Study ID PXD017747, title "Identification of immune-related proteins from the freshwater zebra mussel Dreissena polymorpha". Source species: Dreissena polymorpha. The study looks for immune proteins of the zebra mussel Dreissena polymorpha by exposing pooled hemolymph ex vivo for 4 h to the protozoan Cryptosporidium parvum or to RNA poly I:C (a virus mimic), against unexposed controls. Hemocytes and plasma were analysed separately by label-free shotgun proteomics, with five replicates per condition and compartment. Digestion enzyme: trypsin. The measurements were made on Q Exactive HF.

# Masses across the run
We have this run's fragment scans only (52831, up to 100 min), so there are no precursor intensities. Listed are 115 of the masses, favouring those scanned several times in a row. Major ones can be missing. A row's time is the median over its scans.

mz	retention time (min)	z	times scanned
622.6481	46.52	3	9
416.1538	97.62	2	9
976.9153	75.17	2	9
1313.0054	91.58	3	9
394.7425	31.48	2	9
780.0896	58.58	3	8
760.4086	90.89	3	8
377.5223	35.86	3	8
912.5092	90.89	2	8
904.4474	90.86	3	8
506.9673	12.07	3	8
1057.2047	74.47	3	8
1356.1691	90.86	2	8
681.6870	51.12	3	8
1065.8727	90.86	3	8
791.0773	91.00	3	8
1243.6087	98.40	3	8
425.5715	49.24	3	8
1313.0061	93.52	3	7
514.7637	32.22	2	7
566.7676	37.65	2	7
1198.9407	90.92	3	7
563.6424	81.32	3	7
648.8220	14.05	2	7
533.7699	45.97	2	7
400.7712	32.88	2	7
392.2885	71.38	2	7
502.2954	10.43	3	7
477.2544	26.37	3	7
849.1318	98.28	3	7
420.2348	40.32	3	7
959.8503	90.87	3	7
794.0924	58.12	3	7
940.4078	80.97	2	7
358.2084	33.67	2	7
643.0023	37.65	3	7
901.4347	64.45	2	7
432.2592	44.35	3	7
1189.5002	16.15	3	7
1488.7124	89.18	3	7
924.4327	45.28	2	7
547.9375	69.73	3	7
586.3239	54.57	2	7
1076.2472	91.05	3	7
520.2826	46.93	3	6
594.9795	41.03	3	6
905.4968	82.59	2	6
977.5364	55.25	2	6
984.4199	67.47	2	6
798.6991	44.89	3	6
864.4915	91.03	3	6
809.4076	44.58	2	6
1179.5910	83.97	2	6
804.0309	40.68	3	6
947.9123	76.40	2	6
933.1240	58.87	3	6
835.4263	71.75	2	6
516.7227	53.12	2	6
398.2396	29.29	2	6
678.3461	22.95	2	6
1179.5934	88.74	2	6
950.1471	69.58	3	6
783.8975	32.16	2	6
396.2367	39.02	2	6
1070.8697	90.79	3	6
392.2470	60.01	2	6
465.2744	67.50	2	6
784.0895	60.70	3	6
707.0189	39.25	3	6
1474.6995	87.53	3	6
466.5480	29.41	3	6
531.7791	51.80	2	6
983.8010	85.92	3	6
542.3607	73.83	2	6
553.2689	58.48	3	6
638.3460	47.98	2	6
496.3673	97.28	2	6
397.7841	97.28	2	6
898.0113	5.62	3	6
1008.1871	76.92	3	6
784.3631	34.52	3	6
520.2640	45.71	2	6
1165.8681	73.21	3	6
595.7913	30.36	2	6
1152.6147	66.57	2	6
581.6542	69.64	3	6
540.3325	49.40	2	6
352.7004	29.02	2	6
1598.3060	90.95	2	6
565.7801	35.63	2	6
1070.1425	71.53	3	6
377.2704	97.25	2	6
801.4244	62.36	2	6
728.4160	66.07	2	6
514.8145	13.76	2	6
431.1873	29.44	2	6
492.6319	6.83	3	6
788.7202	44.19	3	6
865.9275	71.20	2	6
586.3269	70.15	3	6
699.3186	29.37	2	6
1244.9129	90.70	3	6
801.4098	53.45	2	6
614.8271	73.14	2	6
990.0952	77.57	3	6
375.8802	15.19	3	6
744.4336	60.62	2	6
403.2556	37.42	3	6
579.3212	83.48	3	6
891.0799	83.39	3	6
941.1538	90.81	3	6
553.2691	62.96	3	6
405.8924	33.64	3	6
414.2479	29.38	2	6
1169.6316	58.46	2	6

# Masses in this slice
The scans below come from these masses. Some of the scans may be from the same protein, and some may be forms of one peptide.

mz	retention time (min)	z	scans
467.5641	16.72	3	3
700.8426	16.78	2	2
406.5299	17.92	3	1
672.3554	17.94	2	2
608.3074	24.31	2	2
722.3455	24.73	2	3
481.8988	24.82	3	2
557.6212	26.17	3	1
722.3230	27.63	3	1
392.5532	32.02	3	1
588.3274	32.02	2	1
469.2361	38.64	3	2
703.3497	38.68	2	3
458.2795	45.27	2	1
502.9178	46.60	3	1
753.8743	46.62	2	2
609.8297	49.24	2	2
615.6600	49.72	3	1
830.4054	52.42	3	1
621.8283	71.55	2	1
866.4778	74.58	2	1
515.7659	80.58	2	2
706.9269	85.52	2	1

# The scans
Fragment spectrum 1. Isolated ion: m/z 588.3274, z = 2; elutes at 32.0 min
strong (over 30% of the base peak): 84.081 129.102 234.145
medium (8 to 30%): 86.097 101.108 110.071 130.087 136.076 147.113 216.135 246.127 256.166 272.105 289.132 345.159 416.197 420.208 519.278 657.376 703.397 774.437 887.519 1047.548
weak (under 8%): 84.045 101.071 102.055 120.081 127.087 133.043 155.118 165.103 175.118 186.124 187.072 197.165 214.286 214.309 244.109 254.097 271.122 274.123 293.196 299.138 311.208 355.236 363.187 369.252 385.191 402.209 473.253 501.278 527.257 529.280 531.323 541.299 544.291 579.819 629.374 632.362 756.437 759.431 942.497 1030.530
Sequence: KC(cam)LAAIVGESK [99%]
Source protein: Protein sleepless (DPMN_165756, A0A9D4EVI0)
What each peak is:
84.045: Imm-E-H2O
84.081: Imm-K-NH3
86.097: Imm-L/I
101.108: a(1)
102.055: Imm-E
129.102: y(1)-H2O
130.087: y(1)-NH3
133.043: Imm-C(cam)
147.113: y(1)
187.072: int GE
216.135: y(2)-H2O
234.145: y(2)
246.127: int C(cam)L-CO
256.166: int LAA
271.122: b(2)-H2O
272.105: b(2)-NH3
274.123: int C(cam)L
289.132: b(2)
345.159: int C(cam)LA
355.236: int AAIV
363.187: y(3)
369.252: int LAAI
385.191: b(3)-NH3
416.197: int C(cam)LAA
420.208: y(4)
473.253: b(4)
519.278: y(5)
544.291: b(5)
579.819: precursor-NH3 2+
632.362: y(6)
657.376: b(6)
703.397: y(7)
756.437: b(7)
774.437: y(8)
887.519: y(9)
942.497: b(9)
1030.530: y(10)-NH3
1047.548: y(10)

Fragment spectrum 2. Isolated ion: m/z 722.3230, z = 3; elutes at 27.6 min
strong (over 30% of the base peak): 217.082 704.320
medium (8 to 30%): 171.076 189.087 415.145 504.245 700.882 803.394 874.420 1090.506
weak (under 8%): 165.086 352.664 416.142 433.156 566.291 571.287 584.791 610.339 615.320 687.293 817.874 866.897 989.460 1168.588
Sequence: TDTDVGNEDKTDAVPTRSED [90%]
Source protein: CUB domain-containing protein (DPMN_118150, A0A9D4GML3)
What each peak is:
189.087: a(2)
217.082: b(2)
352.664: y(6) 2+
415.145: b(4)-H2O
416.142: int GNED
433.156: b(4)
571.287: int PTRSE
687.293: y(6)-NH3
704.320: y(6)
803.394: y(7)
866.897: y(16) 2+
874.420: y(8)
989.460: y(9)
1090.506: y(10)

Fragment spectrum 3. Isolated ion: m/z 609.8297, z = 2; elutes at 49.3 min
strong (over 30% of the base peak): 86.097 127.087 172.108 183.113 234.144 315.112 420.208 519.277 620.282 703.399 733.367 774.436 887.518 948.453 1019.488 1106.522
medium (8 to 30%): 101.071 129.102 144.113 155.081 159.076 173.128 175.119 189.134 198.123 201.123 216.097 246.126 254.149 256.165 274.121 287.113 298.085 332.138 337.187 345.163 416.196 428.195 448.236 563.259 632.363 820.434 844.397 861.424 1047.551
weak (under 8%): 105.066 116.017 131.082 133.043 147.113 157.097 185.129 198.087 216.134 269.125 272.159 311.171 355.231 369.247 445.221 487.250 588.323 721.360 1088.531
Against scan 1, the neutral mass is about 43.00 Da heavier. Recurring here: scan 1's y(2), y(4), y(5), y(6), y(7), y(8), y(9) and y(10). Shifted by that mass: scan 1's b(2) to 332.138.
Sequence: K(carb)C(cam)LAAIVGESK [85%]
Source protein: Protein sleepless (DPMN_165756, A0A9D4EVI0)
What each peak is:
86.097: Imm-L/I
129.102: y(1)-H2O
133.043: Imm-C(cam)
144.113: a(1)
147.113: y(1)
157.097: int VG
185.129: int LA
216.134: y(2)-H2O
234.144: y(2)
246.126: int C(cam)L-CO
256.165: int LAA
274.121: int C(cam)L
315.112: b(2)-NH3
332.138: b(2)
355.231: int AAIV
369.247: int LAAI
416.196: int C(cam)LAA
420.208: y(4)
428.195: b(3)-NH3
445.221: b(3)
519.277: y(5)
632.363: y(6)
703.399: y(7)
774.436: y(8)
887.518: y(9)
1047.551: y(10)

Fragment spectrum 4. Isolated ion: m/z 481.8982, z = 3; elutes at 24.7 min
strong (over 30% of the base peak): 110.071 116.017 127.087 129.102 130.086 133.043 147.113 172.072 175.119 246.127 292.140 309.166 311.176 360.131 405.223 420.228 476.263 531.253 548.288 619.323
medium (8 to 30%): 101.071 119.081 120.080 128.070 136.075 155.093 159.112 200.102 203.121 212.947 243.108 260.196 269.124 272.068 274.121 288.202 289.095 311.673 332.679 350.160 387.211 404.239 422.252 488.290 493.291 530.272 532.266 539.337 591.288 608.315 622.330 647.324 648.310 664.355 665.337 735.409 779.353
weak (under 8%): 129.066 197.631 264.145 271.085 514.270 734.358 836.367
Sequence: HK(carb)LADGC(cam)AQC(cam)LK [90%]
Source protein: Protein sleepless (DPMN_165756, A0A9D4EVI0)
What each peak is:
101.071: Imm-Q
110.071: Imm-H
129.102: y(1)-H2O
130.086: y(1)-NH3
133.043: Imm-C(cam)
147.113: y(1)
200.102: int AQ
246.127: int C(cam)L-CO
260.196: y(2)
274.121: int C(cam)L
289.095: int QC(cam)
292.140: b(2)-NH3
309.166: b(2)
360.131: int C(cam)AQ
404.239: b(3)-H2O
405.223: b(3)-NH3
420.228: y(3)
422.252: b(3)
476.263: b(4)-NH3
493.291: b(4)
530.272: y(4)-H2O
531.253: y(4)-NH3
548.288: y(4)
591.288: b(5)-NH3
608.315: b(5)
619.323: y(5)
647.324: b(6)-H2O
648.310: b(6)-NH3
665.337: b(6)
779.353: y(6)
836.367: y(7)

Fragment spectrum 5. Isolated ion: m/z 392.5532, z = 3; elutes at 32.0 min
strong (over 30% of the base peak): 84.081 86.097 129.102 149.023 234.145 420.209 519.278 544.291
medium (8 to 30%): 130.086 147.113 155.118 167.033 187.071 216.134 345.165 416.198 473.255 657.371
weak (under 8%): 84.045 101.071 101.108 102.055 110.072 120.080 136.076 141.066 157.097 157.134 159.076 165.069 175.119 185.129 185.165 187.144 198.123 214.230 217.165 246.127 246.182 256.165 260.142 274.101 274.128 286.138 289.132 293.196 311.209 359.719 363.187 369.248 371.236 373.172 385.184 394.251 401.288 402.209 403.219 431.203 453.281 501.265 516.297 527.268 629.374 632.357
Same neutral mass as scan 1, in a different charge state and at about the same time. Recurring here: scan 1's b(5), b(6), y(1), y(2), y(3), y(4), y(5) and y(6).
Sequence: KC(cam)LAAIVGESK [99%]
Source protein: Protein sleepless (DPMN_165756, A0A9D4EVI0)
What each peak is:
84.045: Imm-E-H2O
84.081: Imm-K-NH3
86.097: Imm-L/I
101.108: a(1)
102.055: Imm-E
129.102: y(1)-H2O
130.086: y(1)-NH3
147.113: y(1)
157.097: int VG
157.134: int LA-CO
159.076: int GE-CO
185.129: int LA
187.071: int GE
216.134: y(2)-H2O
234.145: y(2)
256.165: int LAA
260.142: y(5) 2+
274.101: int GES
286.138: int VGE
289.132: b(2)
363.187: y(3)
369.248: int LAAI
373.172: int VGES
416.198: int C(cam)LAA
420.209: y(4)
473.255: b(4)
501.265: y(5)-H2O
516.297: a(5)
519.278: y(5)
527.268: b(5)-NH3
544.291: b(5)
632.357: y(6)
657.371: b(6)

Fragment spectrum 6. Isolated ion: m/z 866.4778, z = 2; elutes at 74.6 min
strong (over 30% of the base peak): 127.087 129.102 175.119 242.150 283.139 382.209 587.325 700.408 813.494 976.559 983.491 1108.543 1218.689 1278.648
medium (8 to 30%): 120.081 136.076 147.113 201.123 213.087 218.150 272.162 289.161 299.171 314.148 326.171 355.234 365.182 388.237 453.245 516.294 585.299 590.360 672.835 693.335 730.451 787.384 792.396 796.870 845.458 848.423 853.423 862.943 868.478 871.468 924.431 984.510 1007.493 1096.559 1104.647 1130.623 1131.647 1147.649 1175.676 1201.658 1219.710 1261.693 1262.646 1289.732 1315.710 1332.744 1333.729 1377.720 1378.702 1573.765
Sequence: GALIVGITNTVGSTIC(cam)R [99%]
Source protein: glutamine--fructose-6-phosphate transaminase (isomerizing) (DPMN_029945, A0A9D4RHL1)
What each peak is:
175.119: y(1)
242.150: b(3)
355.234: b(4)
693.335: y(6)
792.396: y(7)
1007.493: y(9)
1108.543: y(10)
1278.648: y(12)
1377.720: y(13)

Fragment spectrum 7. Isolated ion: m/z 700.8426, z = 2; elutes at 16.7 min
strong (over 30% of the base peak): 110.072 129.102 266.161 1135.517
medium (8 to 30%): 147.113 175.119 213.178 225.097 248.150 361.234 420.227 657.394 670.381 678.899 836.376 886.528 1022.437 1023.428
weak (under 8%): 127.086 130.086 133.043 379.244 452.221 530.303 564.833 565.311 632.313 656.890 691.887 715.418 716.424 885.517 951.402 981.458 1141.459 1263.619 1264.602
Compared with scan 4, the neutral mass is about 43.00 Da lighter. The peaks in common include that scan's y(1), y(3) and y(7). Shifted by that mass: that scan's b(2) to 266.161, b(3) to 379.244, b(5) to 565.311.
Sequence: HKLADGC(cam)AQC(cam)LK [99%]
Source protein: Protein sleepless (DPMN_165756, A0A9D4EVI0)
What each peak is:
110.072: Imm-H
129.102: y(1)-H2O
130.086: y(1)-NH3
133.043: Imm-C(cam)
147.113: y(1)
248.150: b(2)-H2O
266.161: b(2)
361.234: b(3)-H2O
379.244: b(3)
420.227: y(3)
565.311: b(5)
632.313: y(11) 2+
836.376: y(7)
951.402: y(8)
981.458: b(9)
1022.437: y(9)
1135.517: y(10)
1263.619: y(11)

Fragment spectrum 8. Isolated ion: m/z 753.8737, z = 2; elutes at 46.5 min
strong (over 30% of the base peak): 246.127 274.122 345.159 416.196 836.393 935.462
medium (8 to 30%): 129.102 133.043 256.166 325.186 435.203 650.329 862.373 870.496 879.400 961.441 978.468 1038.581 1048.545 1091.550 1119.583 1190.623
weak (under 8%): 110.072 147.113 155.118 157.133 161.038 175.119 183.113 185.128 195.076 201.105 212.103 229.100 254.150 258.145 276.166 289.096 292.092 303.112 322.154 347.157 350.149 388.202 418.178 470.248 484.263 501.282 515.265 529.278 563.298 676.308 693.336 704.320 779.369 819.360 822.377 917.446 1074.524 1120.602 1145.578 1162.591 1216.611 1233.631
Sequence: C(cam)LAAIVGESK(carb)C(cam)QK [40%]
Source protein: Protein sleepless (DPMN_165756, A0A9D4EVI0), if the peptide is right
What each peak is:
129.102: y(1)-H2O
133.043: a(1)
147.113: y(1)
157.133: int LA-CO
185.128: int LA
246.127: a(2)
256.166: int LAA
258.145: y(2)-NH3
274.122: b(2)
289.096: int C(cam)Q
345.159: b(3)
388.202: a(4)
416.196: b(4)
418.178: y(3)-NH3
435.203: y(3)
529.278: b(5)
676.308: y(5)-NH3
693.336: y(5)
822.377: y(6)
862.373: y(7)-NH3
879.400: y(7)
961.441: y(8)-NH3
978.468: y(8)
1074.524: y(9)-NH3
1091.550: y(9)
1162.591: y(10)
1216.611: y(11)-NH3
1233.631: y(11)

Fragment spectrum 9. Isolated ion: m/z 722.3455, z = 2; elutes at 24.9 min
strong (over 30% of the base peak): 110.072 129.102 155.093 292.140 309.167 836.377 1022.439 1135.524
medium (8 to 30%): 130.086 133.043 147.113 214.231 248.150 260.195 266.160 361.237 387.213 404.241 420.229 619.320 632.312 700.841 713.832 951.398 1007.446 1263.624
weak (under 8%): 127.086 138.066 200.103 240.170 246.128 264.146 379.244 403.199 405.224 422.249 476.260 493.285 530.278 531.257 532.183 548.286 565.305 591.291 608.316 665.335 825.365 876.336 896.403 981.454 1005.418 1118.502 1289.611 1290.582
Same neutral mass as scan 4, in a different charge state and at about the same time. Recurring here: scan 4's b(5), b(6), y(1), y(2), y(3), y(4), y(5) and y(7).
Sequence: HK(carb)LADGC(cam)AQC(cam)LK [70%]; (carb)-HKLADGC(cam)AQC(cam)LK [15%]
Too few site-determining ions to place the modification firmly.
Source protein: Protein sleepless (DPMN_165756, A0A9D4EVI0)
What each peak is (best match):
110.072: Imm-H
129.102: y(1)-H2O
130.086: y(1)-NH3
133.043: Imm-C(cam)
147.113: y(1)
200.103: int AQ
260.195: y(2)
292.140: b(2)-NH3
309.167: b(2)
403.199: y(3)-NH3
404.241: b(3)-H2O
405.224: b(3)-NH3
420.229: y(3)
422.249: b(3)
476.260: b(4)-NH3
493.285: b(4)
530.278: y(4)-H2O
531.257: y(4)-NH3
548.286: y(4)
591.291: b(5)-NH3
608.316: b(5)
619.320: y(5)
665.335: b(6)
713.832: precursor-NH3 2+
825.365: b(7)
836.377: y(7)
896.403: b(8)
951.398: y(8)
1005.418: y(9)-NH3
1007.446: b(9)-NH3
1022.439: y(9)
1118.502: y(10)-NH3
1135.524: y(10)
1289.611: y(11)-NH3

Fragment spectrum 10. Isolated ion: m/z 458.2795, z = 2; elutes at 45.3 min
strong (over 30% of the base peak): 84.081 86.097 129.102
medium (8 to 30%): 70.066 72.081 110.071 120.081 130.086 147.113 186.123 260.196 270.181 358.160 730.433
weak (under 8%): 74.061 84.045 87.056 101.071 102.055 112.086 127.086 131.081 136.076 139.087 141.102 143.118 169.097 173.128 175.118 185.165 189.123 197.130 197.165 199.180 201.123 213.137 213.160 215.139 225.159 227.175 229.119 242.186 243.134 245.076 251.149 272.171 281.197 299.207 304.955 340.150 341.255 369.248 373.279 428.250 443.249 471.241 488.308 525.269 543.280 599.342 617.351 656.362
Sequence: KDIADLLK [35%]; KDIADLIK [35%]
The I/L forms fit the peaks equally well.
Source protein: CCHC-type domain-containing protein (DPMN_168350, A0A9D4F5F0), if the peptide is right
What each peak is (best match):
84.081: Imm-K-NH3
86.097: Imm-L/I
129.102: y(1)-H2O
130.086: y(1)-NH3
147.113: y(1)
242.186: y(2)-H2O
260.196: y(2)
373.279: y(3)
428.250: b(4)
488.308: y(4)
525.269: b(5)-H2O
543.280: b(5)
656.362: b(6)

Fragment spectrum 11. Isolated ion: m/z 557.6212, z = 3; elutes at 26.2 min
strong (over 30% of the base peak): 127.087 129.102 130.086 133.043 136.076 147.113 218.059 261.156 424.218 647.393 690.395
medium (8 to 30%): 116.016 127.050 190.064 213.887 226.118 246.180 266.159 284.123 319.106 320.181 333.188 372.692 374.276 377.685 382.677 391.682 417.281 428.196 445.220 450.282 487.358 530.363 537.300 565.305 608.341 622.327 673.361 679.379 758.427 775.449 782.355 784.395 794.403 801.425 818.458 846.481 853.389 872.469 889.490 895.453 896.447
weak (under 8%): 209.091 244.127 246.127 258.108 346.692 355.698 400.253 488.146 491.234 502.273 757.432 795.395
Against scan 7, this peptide measures about 270.17 Da heavier. Recurring here: scan 7's b(2), b(5) and y(1). Shifted by that mass: scan 7's y(3) to 690.395 (y(5) here).
Sequence: HKLADGC(cam)AQC(cam)LK(carb)VK [90%]
Source protein: Protein sleepless (DPMN_165756, A0A9D4EVI0)
What each peak is:
129.102: y(1)-H2O
130.086: y(1)-NH3
133.043: Imm-C(cam)
147.113: y(1)
246.180: y(2)
266.159: b(2)
382.677: b(7)-H2O 2+
391.682: b(7) 2+
400.253: y(3)-NH3
417.281: y(3)
445.220: int C(cam)LK(carb)
450.282: b(4)
491.234: b(9) 2+
530.363: y(4)
565.305: b(5)
622.327: b(6)
673.361: y(5)-NH3
690.395: y(5)
782.355: b(7)
801.425: y(6)-NH3
818.458: y(6)
853.389: b(8)
872.469: y(7)-NH3
889.490: y(7)

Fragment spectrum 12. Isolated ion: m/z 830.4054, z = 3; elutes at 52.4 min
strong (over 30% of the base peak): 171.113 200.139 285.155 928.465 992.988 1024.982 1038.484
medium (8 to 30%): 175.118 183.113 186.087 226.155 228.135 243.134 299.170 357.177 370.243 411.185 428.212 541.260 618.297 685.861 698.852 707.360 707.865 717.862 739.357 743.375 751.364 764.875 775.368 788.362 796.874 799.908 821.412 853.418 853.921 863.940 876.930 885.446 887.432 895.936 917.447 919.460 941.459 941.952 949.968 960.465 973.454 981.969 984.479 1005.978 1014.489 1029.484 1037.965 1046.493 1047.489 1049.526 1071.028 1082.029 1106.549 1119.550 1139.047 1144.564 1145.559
Sequence: unknown

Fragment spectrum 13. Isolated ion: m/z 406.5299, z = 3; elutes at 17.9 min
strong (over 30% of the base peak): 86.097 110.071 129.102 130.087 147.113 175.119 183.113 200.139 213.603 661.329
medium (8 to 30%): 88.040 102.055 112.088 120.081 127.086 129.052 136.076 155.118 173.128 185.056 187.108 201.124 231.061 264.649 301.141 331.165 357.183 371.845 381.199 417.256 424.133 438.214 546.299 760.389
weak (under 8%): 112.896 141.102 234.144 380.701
Sequence: NLDDVDENKR [99%]
Source protein: Uncharacterized protein (DPMN_193224, A0A9D3Y6W8)
What each peak is:
86.097: Imm-L/I
88.040: Imm-D
102.055: Imm-E
112.088: Imm-R-NH3
175.119: y(1)
200.139: a(2)
264.649: y(4)-H2O 2+
331.165: y(5) 2+
380.701: y(6) 2+
417.256: y(3)
438.214: y(7) 2+
546.299: y(4)
661.329: y(5)
760.389: y(6)

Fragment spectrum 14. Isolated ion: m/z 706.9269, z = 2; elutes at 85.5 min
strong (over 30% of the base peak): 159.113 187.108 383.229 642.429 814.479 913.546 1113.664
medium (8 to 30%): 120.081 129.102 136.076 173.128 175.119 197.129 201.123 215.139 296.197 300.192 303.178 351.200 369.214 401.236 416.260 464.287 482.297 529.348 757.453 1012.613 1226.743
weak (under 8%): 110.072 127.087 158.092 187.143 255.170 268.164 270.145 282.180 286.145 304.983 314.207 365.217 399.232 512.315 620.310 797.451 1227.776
Sequence: SVITVVGDLLLQR [99%]
Source protein: Rho guanine nucleotide exchange factor (DPMN_078414, A0A9D3YSF7)
What each peak is:
158.092: y(1)-NH3
159.113: a(2)
173.128: int TV-CO
175.119: y(1)
187.108: b(2)
187.143: int IT-CO
197.129: int IT-H2O
201.123: int TV
215.139: int IT
282.180: b(3)-H2O
296.197: int VIT-H2O
300.192: b(3)
303.178: y(2)
314.207: int VIT
383.229: b(4)-H2O
399.232: y(3)-NH3
401.236: b(4)
416.260: y(3)
482.297: b(5)-H2O
512.315: y(4)-NH3
529.348: y(4)
642.429: y(5)
757.453: y(6)
797.451: y(7)-NH3
814.479: y(7)
913.546: y(8)
1012.613: y(9)
1113.664: y(10)
1226.743: y(11)

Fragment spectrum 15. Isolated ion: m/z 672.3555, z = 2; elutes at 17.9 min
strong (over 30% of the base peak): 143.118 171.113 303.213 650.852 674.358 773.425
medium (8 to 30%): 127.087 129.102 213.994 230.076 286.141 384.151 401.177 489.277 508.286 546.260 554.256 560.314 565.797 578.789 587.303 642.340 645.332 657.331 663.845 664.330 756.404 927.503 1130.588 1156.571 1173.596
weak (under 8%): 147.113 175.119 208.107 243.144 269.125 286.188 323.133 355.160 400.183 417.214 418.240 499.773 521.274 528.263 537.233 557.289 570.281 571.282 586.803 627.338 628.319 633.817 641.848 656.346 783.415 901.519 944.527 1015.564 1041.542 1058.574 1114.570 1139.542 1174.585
Sequence: AVDNK(carb)VNAADRK [90%]
Source protein: Protein sleepless (DPMN_165756, A0A9D4EVI0)
What each peak is:
129.102: y(1)-H2O
143.118: a(2)
147.113: y(1)
171.113: b(2)
230.076: int DN
286.141: b(3)
286.188: y(2)-NH3
303.213: y(2)
400.183: b(4)
401.177: int DNK(carb)
418.240: y(3)
489.277: y(4)
521.274: y(9)-NH3 2+
554.256: b(5)-NH3
560.314: y(5)
571.282: b(5)
578.789: y(10)-NH3 2+
587.303: y(10) 2+
628.319: y(11)-NH3 2+
656.346: y(6)-H2O
657.331: y(6)-NH3
663.845: precursor-NH3 2+
674.358: y(6)
756.404: y(7)-NH3
773.425: y(7)
927.503: y(8)-NH3
944.527: y(8)
1041.542: y(9)-NH3
1058.574: y(9)
1156.571: y(10)-NH3
1173.596: y(10)

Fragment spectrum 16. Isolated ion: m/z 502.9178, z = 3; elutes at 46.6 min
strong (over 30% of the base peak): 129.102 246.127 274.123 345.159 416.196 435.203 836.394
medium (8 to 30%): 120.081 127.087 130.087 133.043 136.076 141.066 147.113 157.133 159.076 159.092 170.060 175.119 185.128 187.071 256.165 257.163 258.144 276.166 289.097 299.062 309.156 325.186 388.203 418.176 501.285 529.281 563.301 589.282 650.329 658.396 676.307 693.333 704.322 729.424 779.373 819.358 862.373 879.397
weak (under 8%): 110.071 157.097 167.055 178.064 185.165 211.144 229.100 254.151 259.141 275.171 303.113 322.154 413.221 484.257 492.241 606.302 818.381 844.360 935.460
Sequence: C(cam)LAAIVGESK(carb)C(cam)QK [85%]
Source protein: Protein sleepless (DPMN_165756, A0A9D4EVI0)
What each peak is:
129.102: y(1)-H2O
130.087: y(1)-NH3
133.043: a(1)
147.113: y(1)
157.097: int VG
157.133: int LA-CO
159.076: int GE-CO
185.128: int LA
187.071: int GE
246.127: a(2)
256.165: int LAA
257.163: y(2)-H2O
258.144: y(2)-NH3
259.141: int SK(carb)
274.123: b(2)
275.171: y(2)
289.097: int C(cam)Q
345.159: b(3)
388.203: a(4)
416.196: b(4)
418.176: y(3)-NH3
435.203: y(3)
501.285: a(5)
529.281: b(5)
589.282: y(4)-NH3
606.302: y(4)
676.307: y(5)-NH3
693.333: y(5)
862.373: y(7)-NH3
879.397: y(7)

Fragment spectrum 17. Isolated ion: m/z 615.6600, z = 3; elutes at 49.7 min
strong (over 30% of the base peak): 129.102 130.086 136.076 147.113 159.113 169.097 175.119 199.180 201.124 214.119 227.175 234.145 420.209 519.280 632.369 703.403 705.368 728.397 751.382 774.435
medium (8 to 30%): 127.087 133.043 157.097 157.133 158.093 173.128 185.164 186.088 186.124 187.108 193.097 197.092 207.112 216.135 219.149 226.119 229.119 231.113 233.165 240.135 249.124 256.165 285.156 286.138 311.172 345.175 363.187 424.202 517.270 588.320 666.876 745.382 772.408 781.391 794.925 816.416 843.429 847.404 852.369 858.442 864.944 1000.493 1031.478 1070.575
Against scan 3, this peptide measures about 626.31 Da heavier. Recurring here: that scan's y(1), y(2), y(4), y(5), y(7) and y(8).
Sequence: VNAADRK(carb)C(cam)LAAIVGESK [90%]
Source protein: Protein sleepless (DPMN_165756, A0A9D4EVI0)
What each peak is:
129.102: y(1)-H2O
130.086: y(1)-NH3
133.043: Imm-C(cam)
147.113: y(1)
186.124: a(2)
197.092: b(2)-NH3
214.119: b(2)
216.135: y(2)-H2O
234.145: y(2)
256.165: int LAA
285.156: b(3)
286.138: int VGE
345.175: y(3)-H2O
363.187: y(3)
420.209: y(4)
519.280: y(5)
703.403: y(7)
774.435: y(8)
781.391: b(7)-NH3
864.944: y(16)-NH3 2+

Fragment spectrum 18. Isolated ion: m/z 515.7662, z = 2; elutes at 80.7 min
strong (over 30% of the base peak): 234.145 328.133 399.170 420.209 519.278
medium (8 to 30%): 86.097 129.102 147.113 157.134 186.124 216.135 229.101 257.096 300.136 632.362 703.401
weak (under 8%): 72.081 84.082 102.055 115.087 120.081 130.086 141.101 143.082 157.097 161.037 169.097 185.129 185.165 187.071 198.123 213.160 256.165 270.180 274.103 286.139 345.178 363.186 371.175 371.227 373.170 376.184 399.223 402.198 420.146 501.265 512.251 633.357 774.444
Against scan 5, this peptide measures about 145.12 Da lighter. Recurring here: that scan's y(1), y(2), y(3), y(4), y(5) and y(6). Shifted by that mass: that scan's b(4) to 328.133 (b(3) here), b(5) to 399.170 (b(4) here), b(6) to 512.251 (b(5) here).
Sequence: C(pyrocam)LAAIVGESK [75%]
Source protein: Protein sleepless (DPMN_165756, A0A9D4EVI0), if the peptide is right
What each peak is:
72.081: Imm-V
84.082: Imm-K-NH3
86.097: Imm-L/I
102.055: Imm-E
115.087: int AA-CO
129.102: y(1)-H2O
130.086: y(1)-NH3
143.082: int AA
147.113: y(1)
157.097: int VG
157.134: int LA-CO
185.129: int LA
185.165: int IV-CO
187.071: int GE
213.160: int IV
216.135: y(2)-H2O
229.101: a(2)
234.145: y(2)
256.165: int LAA
257.096: b(2)
270.180: int IVG
274.103: int GES
286.139: int VGE
300.136: a(3)
328.133: b(3)
345.178: y(3)-H2O
363.186: y(3)
371.175: a(4)
373.170: int VGES
399.170: b(4)
399.223: int IVGE
402.198: y(4)-H2O
420.209: y(4)
501.265: y(5)-H2O
512.251: b(5)
519.278: y(5)
632.362: y(6)
703.401: y(7)
774.444: y(8)

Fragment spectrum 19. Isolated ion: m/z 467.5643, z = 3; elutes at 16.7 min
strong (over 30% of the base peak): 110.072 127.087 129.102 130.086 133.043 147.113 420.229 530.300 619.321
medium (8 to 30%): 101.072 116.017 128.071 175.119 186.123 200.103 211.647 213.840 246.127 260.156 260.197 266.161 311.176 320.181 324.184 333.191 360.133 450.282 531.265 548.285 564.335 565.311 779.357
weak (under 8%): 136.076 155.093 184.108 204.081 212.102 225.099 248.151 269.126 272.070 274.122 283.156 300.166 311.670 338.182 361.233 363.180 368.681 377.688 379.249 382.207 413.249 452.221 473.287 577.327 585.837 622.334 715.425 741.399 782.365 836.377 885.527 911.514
Same neutral mass as scan 7, at another charge and at about the same time. Shared peaks include scan 7's b(2), b(3), b(5), y(1), y(3) and y(7).
Sequence: HKLADGC(cam)AQC(cam)LK [99%]
Source protein: Protein sleepless (DPMN_165756, A0A9D4EVI0)
What each peak is:
101.072: Imm-Q
110.072: Imm-H
129.102: y(1)-H2O
130.086: y(1)-NH3
133.043: Imm-C(cam)
147.113: y(1)
248.151: b(2)-H2O
260.197: y(2)
266.161: b(2)
283.156: b(5) 2+
311.670: b(6) 2+
360.133: int C(cam)AQ
361.233: b(3)-H2O
379.249: b(3)
420.229: y(3)
450.282: b(4)
531.265: y(4)-NH3
548.285: y(4)
565.311: b(5)
619.321: y(5)
622.334: b(6)
779.357: y(6)
782.365: b(7)
836.377: y(7)

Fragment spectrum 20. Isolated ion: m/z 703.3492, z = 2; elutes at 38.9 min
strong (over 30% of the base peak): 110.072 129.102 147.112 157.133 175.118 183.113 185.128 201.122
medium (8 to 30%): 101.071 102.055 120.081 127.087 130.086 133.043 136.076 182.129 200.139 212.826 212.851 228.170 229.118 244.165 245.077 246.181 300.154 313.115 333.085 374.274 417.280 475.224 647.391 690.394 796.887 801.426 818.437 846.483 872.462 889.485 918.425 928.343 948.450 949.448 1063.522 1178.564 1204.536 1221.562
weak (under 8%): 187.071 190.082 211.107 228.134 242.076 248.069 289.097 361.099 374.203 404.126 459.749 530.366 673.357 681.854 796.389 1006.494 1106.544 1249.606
Against scan 11, the neutral mass is about 265.16 Da lighter. Shared peaks include scan 11's y(1), y(2), y(3), y(4), y(5) and y(7). Shifted by that mass: scan 11's b(4) to 185.128 (b(2) here), b(5) to 300.154 (b(3) here).
Sequence: LADGC(cam)AQC(cam)LK(carb)VK [90%]
Source protein: Protein sleepless (DPMN_165756, A0A9D4EVI0)
What each peak is:
101.071: Imm-Q
129.102: y(1)-H2O
130.086: y(1)-NH3
133.043: Imm-C(cam)
147.112: y(1)
157.133: a(2)
185.128: b(2)
228.170: y(2)-H2O
246.181: y(2)
289.097: int GC(cam)A
300.154: b(3)
333.085: int DGC(cam)
417.280: y(3)
530.366: y(4)
690.394: y(5)
801.426: y(6)-NH3
872.462: y(7)-NH3
889.485: y(7)
1106.544: y(9)
1204.536: y(10)-NH3
1221.562: y(10)

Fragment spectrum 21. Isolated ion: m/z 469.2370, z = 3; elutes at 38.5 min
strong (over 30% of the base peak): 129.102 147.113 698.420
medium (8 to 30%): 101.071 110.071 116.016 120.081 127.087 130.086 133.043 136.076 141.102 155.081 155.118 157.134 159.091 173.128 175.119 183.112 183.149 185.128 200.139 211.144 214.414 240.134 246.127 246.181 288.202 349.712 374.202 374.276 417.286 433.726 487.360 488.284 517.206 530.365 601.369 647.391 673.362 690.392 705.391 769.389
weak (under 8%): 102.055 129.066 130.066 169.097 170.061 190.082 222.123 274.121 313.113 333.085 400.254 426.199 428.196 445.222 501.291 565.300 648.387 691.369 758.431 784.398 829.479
Same neutral mass as scan 20, in a different charge state and at about the same time. Recurring here: that scan's b(2), y(1), y(2), y(3), y(4) and y(5).
Sequence: LADGC(cam)AQC(cam)LK(carb)VK [85%]
Source protein: Protein sleepless (DPMN_165756, A0A9D4EVI0)
What each peak is:
101.071: Imm-Q
129.102: y(1)-H2O
130.086: y(1)-NH3
133.043: Imm-C(cam)
147.113: y(1)
157.134: a(2)
185.128: b(2)
246.181: y(2)
400.254: y(3)-NH3
417.286: y(3)
517.206: b(5)
530.365: y(4)
690.392: y(5)

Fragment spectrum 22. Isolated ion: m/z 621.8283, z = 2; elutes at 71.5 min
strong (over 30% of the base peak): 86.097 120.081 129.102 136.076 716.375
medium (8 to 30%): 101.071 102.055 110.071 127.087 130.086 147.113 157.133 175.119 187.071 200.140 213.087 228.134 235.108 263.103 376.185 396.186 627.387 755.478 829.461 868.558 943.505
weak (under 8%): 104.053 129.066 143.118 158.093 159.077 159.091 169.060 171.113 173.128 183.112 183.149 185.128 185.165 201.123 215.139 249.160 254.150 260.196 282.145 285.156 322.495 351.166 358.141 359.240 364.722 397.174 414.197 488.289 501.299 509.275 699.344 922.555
Sequence: EGLNLPMELAR [99%]
Source protein: Replication factor C subunit 3 (DPMN_105741, A0A9D4QHR0)
What each peak is:
86.097: Imm-L/I
102.055: a(1)
104.053: Imm-M
143.118: int GL-CO
157.133: int LA-CO
158.093: y(1)-NH3
159.077: a(2)
169.060: b(2)-H2O
171.113: int GL
175.119: y(1)
185.128: int LA
187.071: b(2)
200.140: int LN-CO
228.134: int LN
282.145: b(3)-H2O
285.156: int GLN
358.141: int PME
359.240: y(3)
396.186: b(4)-H2O
397.174: b(4)-NH3
414.197: b(4)
509.275: b(5)-H2O
699.344: y(6)-NH3
716.375: y(6)
829.461: y(7)
943.505: y(8)
Apparently also in the isolation window: DFLLKPELLR (2+), giving b(2) 263.103, b(3) 376.185, y(5) 627.387, y(6) 755.478, y(7) 868.558

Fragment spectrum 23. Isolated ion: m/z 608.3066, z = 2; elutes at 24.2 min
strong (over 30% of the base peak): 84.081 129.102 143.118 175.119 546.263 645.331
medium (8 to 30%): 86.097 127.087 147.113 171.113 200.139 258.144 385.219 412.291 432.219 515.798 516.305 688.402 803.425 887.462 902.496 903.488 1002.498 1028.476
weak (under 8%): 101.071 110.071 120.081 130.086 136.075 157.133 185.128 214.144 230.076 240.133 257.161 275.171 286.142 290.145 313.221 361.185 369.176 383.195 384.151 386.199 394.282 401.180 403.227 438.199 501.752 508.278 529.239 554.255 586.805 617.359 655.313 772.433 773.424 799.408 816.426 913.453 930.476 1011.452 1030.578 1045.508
Compared with scan 15, this peptide measures about 128.10 Da lighter. The peaks in common include scan 15's b(2) and b(3). Moved by the same mass: that scan's y(2) to 175.119 (y(1) here), y(3) to 290.145 (y(2) here), y(4) to 361.185 (y(3) here), y(5) to 432.219 (y(4) here), y(6) to 546.263 (y(5) here).
Sequence: AVDNK(carb)VNAADR [90%]
Source protein: Protein sleepless (DPMN_165756, A0A9D4EVI0)
What each peak is:
143.118: a(2)
171.113: b(2)
175.119: y(1)
230.076: int DN
258.144: a(3)
286.142: b(3)
290.145: y(2)
361.185: y(3)
385.219: int NK(carb)V
401.180: int DNK(carb)
432.219: y(4)
529.239: y(5)-NH3
546.263: y(5)
554.255: b(5)-NH3
645.331: y(6)
799.408: y(7)-NH3
816.426: y(7)
913.453: y(8)-NH3
930.476: y(8)
1028.476: y(9)-NH3
1045.508: y(9)

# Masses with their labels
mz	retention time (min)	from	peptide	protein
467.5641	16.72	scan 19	HKLADGC(cam)AQC(cam)LK	Protein sleepless (A0A9D4EVI0)
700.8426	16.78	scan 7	HKLADGC(cam)AQC(cam)LK	Protein sleepless (A0A9D4EVI0)
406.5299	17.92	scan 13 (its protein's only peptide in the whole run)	NLDDVDENKR	Uncharacterized protein (A0A9D3Y6W8) (rests on one peptide)
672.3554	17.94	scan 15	AVDNK(carb)VNAADRK	Protein sleepless (A0A9D4EVI0)
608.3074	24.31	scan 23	AVDNK(carb)VNAADR	Protein sleepless (A0A9D4EVI0)
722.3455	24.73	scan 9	HK(carb)LADGC(cam)AQC(cam)LK (site uncertain)	Protein sleepless (A0A9D4EVI0)
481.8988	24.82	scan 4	HK(carb)LADGC(cam)AQC(cam)LK	Protein sleepless (A0A9D4EVI0)
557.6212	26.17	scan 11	HKLADGC(cam)AQC(cam)LK(carb)VK	Protein sleepless (A0A9D4EVI0)
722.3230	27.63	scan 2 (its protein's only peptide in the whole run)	TDTDVGNEDKTDAVPTRSED	CUB domain-containing protein (A0A9D4GML3) (rests on one peptide)
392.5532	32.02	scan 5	KC(cam)LAAIVGESK	Protein sleepless (A0A9D4EVI0)
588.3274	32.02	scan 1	KC(cam)LAAIVGESK	Protein sleepless (A0A9D4EVI0)
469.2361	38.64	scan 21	LADGC(cam)AQC(cam)LK(carb)VK	Protein sleepless (A0A9D4EVI0)
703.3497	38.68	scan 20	LADGC(cam)AQC(cam)LK(carb)VK	Protein sleepless (A0A9D4EVI0)
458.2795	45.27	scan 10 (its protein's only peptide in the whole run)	KDIADLLK (only a guess)	CCHC-type domain-containing protein (A0A9D4F5F0), if the peptide is right (rests on one peptide)
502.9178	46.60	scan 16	C(cam)LAAIVGESK(carb)C(cam)QK	Protein sleepless (A0A9D4EVI0)
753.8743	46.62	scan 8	C(cam)LAAIVGESK(carb)C(cam)QK (only a guess)	Protein sleepless (A0A9D4EVI0), if the peptide is right
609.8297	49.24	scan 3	K(carb)C(cam)LAAIVGESK	Protein sleepless (A0A9D4EVI0)
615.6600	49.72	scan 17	VNAADRK(carb)C(cam)LAAIVGESK	Protein sleepless (A0A9D4EVI0)
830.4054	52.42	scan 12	not assigned	-
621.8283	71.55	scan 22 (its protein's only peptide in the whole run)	EGLNLPMELAR	Replication factor C subunit 3 (A0A9D4QHR0) (rests on one peptide)
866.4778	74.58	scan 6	GALIVGITNTVGSTIC(cam)R	glutamine--fructose-6-phosphate transaminase (isomerizing) (A0A9D4RHL1)
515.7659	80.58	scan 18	C(pyrocam)LAAIVGESK (uncertain)	Protein sleepless (A0A9D4EVI0), if the peptide is right
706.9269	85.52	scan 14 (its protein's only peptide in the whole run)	SVITVVGDLLLQR	Rho guanine nucleotide exchange factor (A0A9D3YSF7) (rests on one peptide)

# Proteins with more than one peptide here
- Scans 1, 3, 4, 5, 7, 9, 11, 15, 16, 17, 19, 20, 21 and 23: 8 peptides of Protein sleepless (DPMN_165756, A0A9D4EVI0). These scans cover residues 44-82 of its 124 residues. Scans 8 and 18 may belong here too.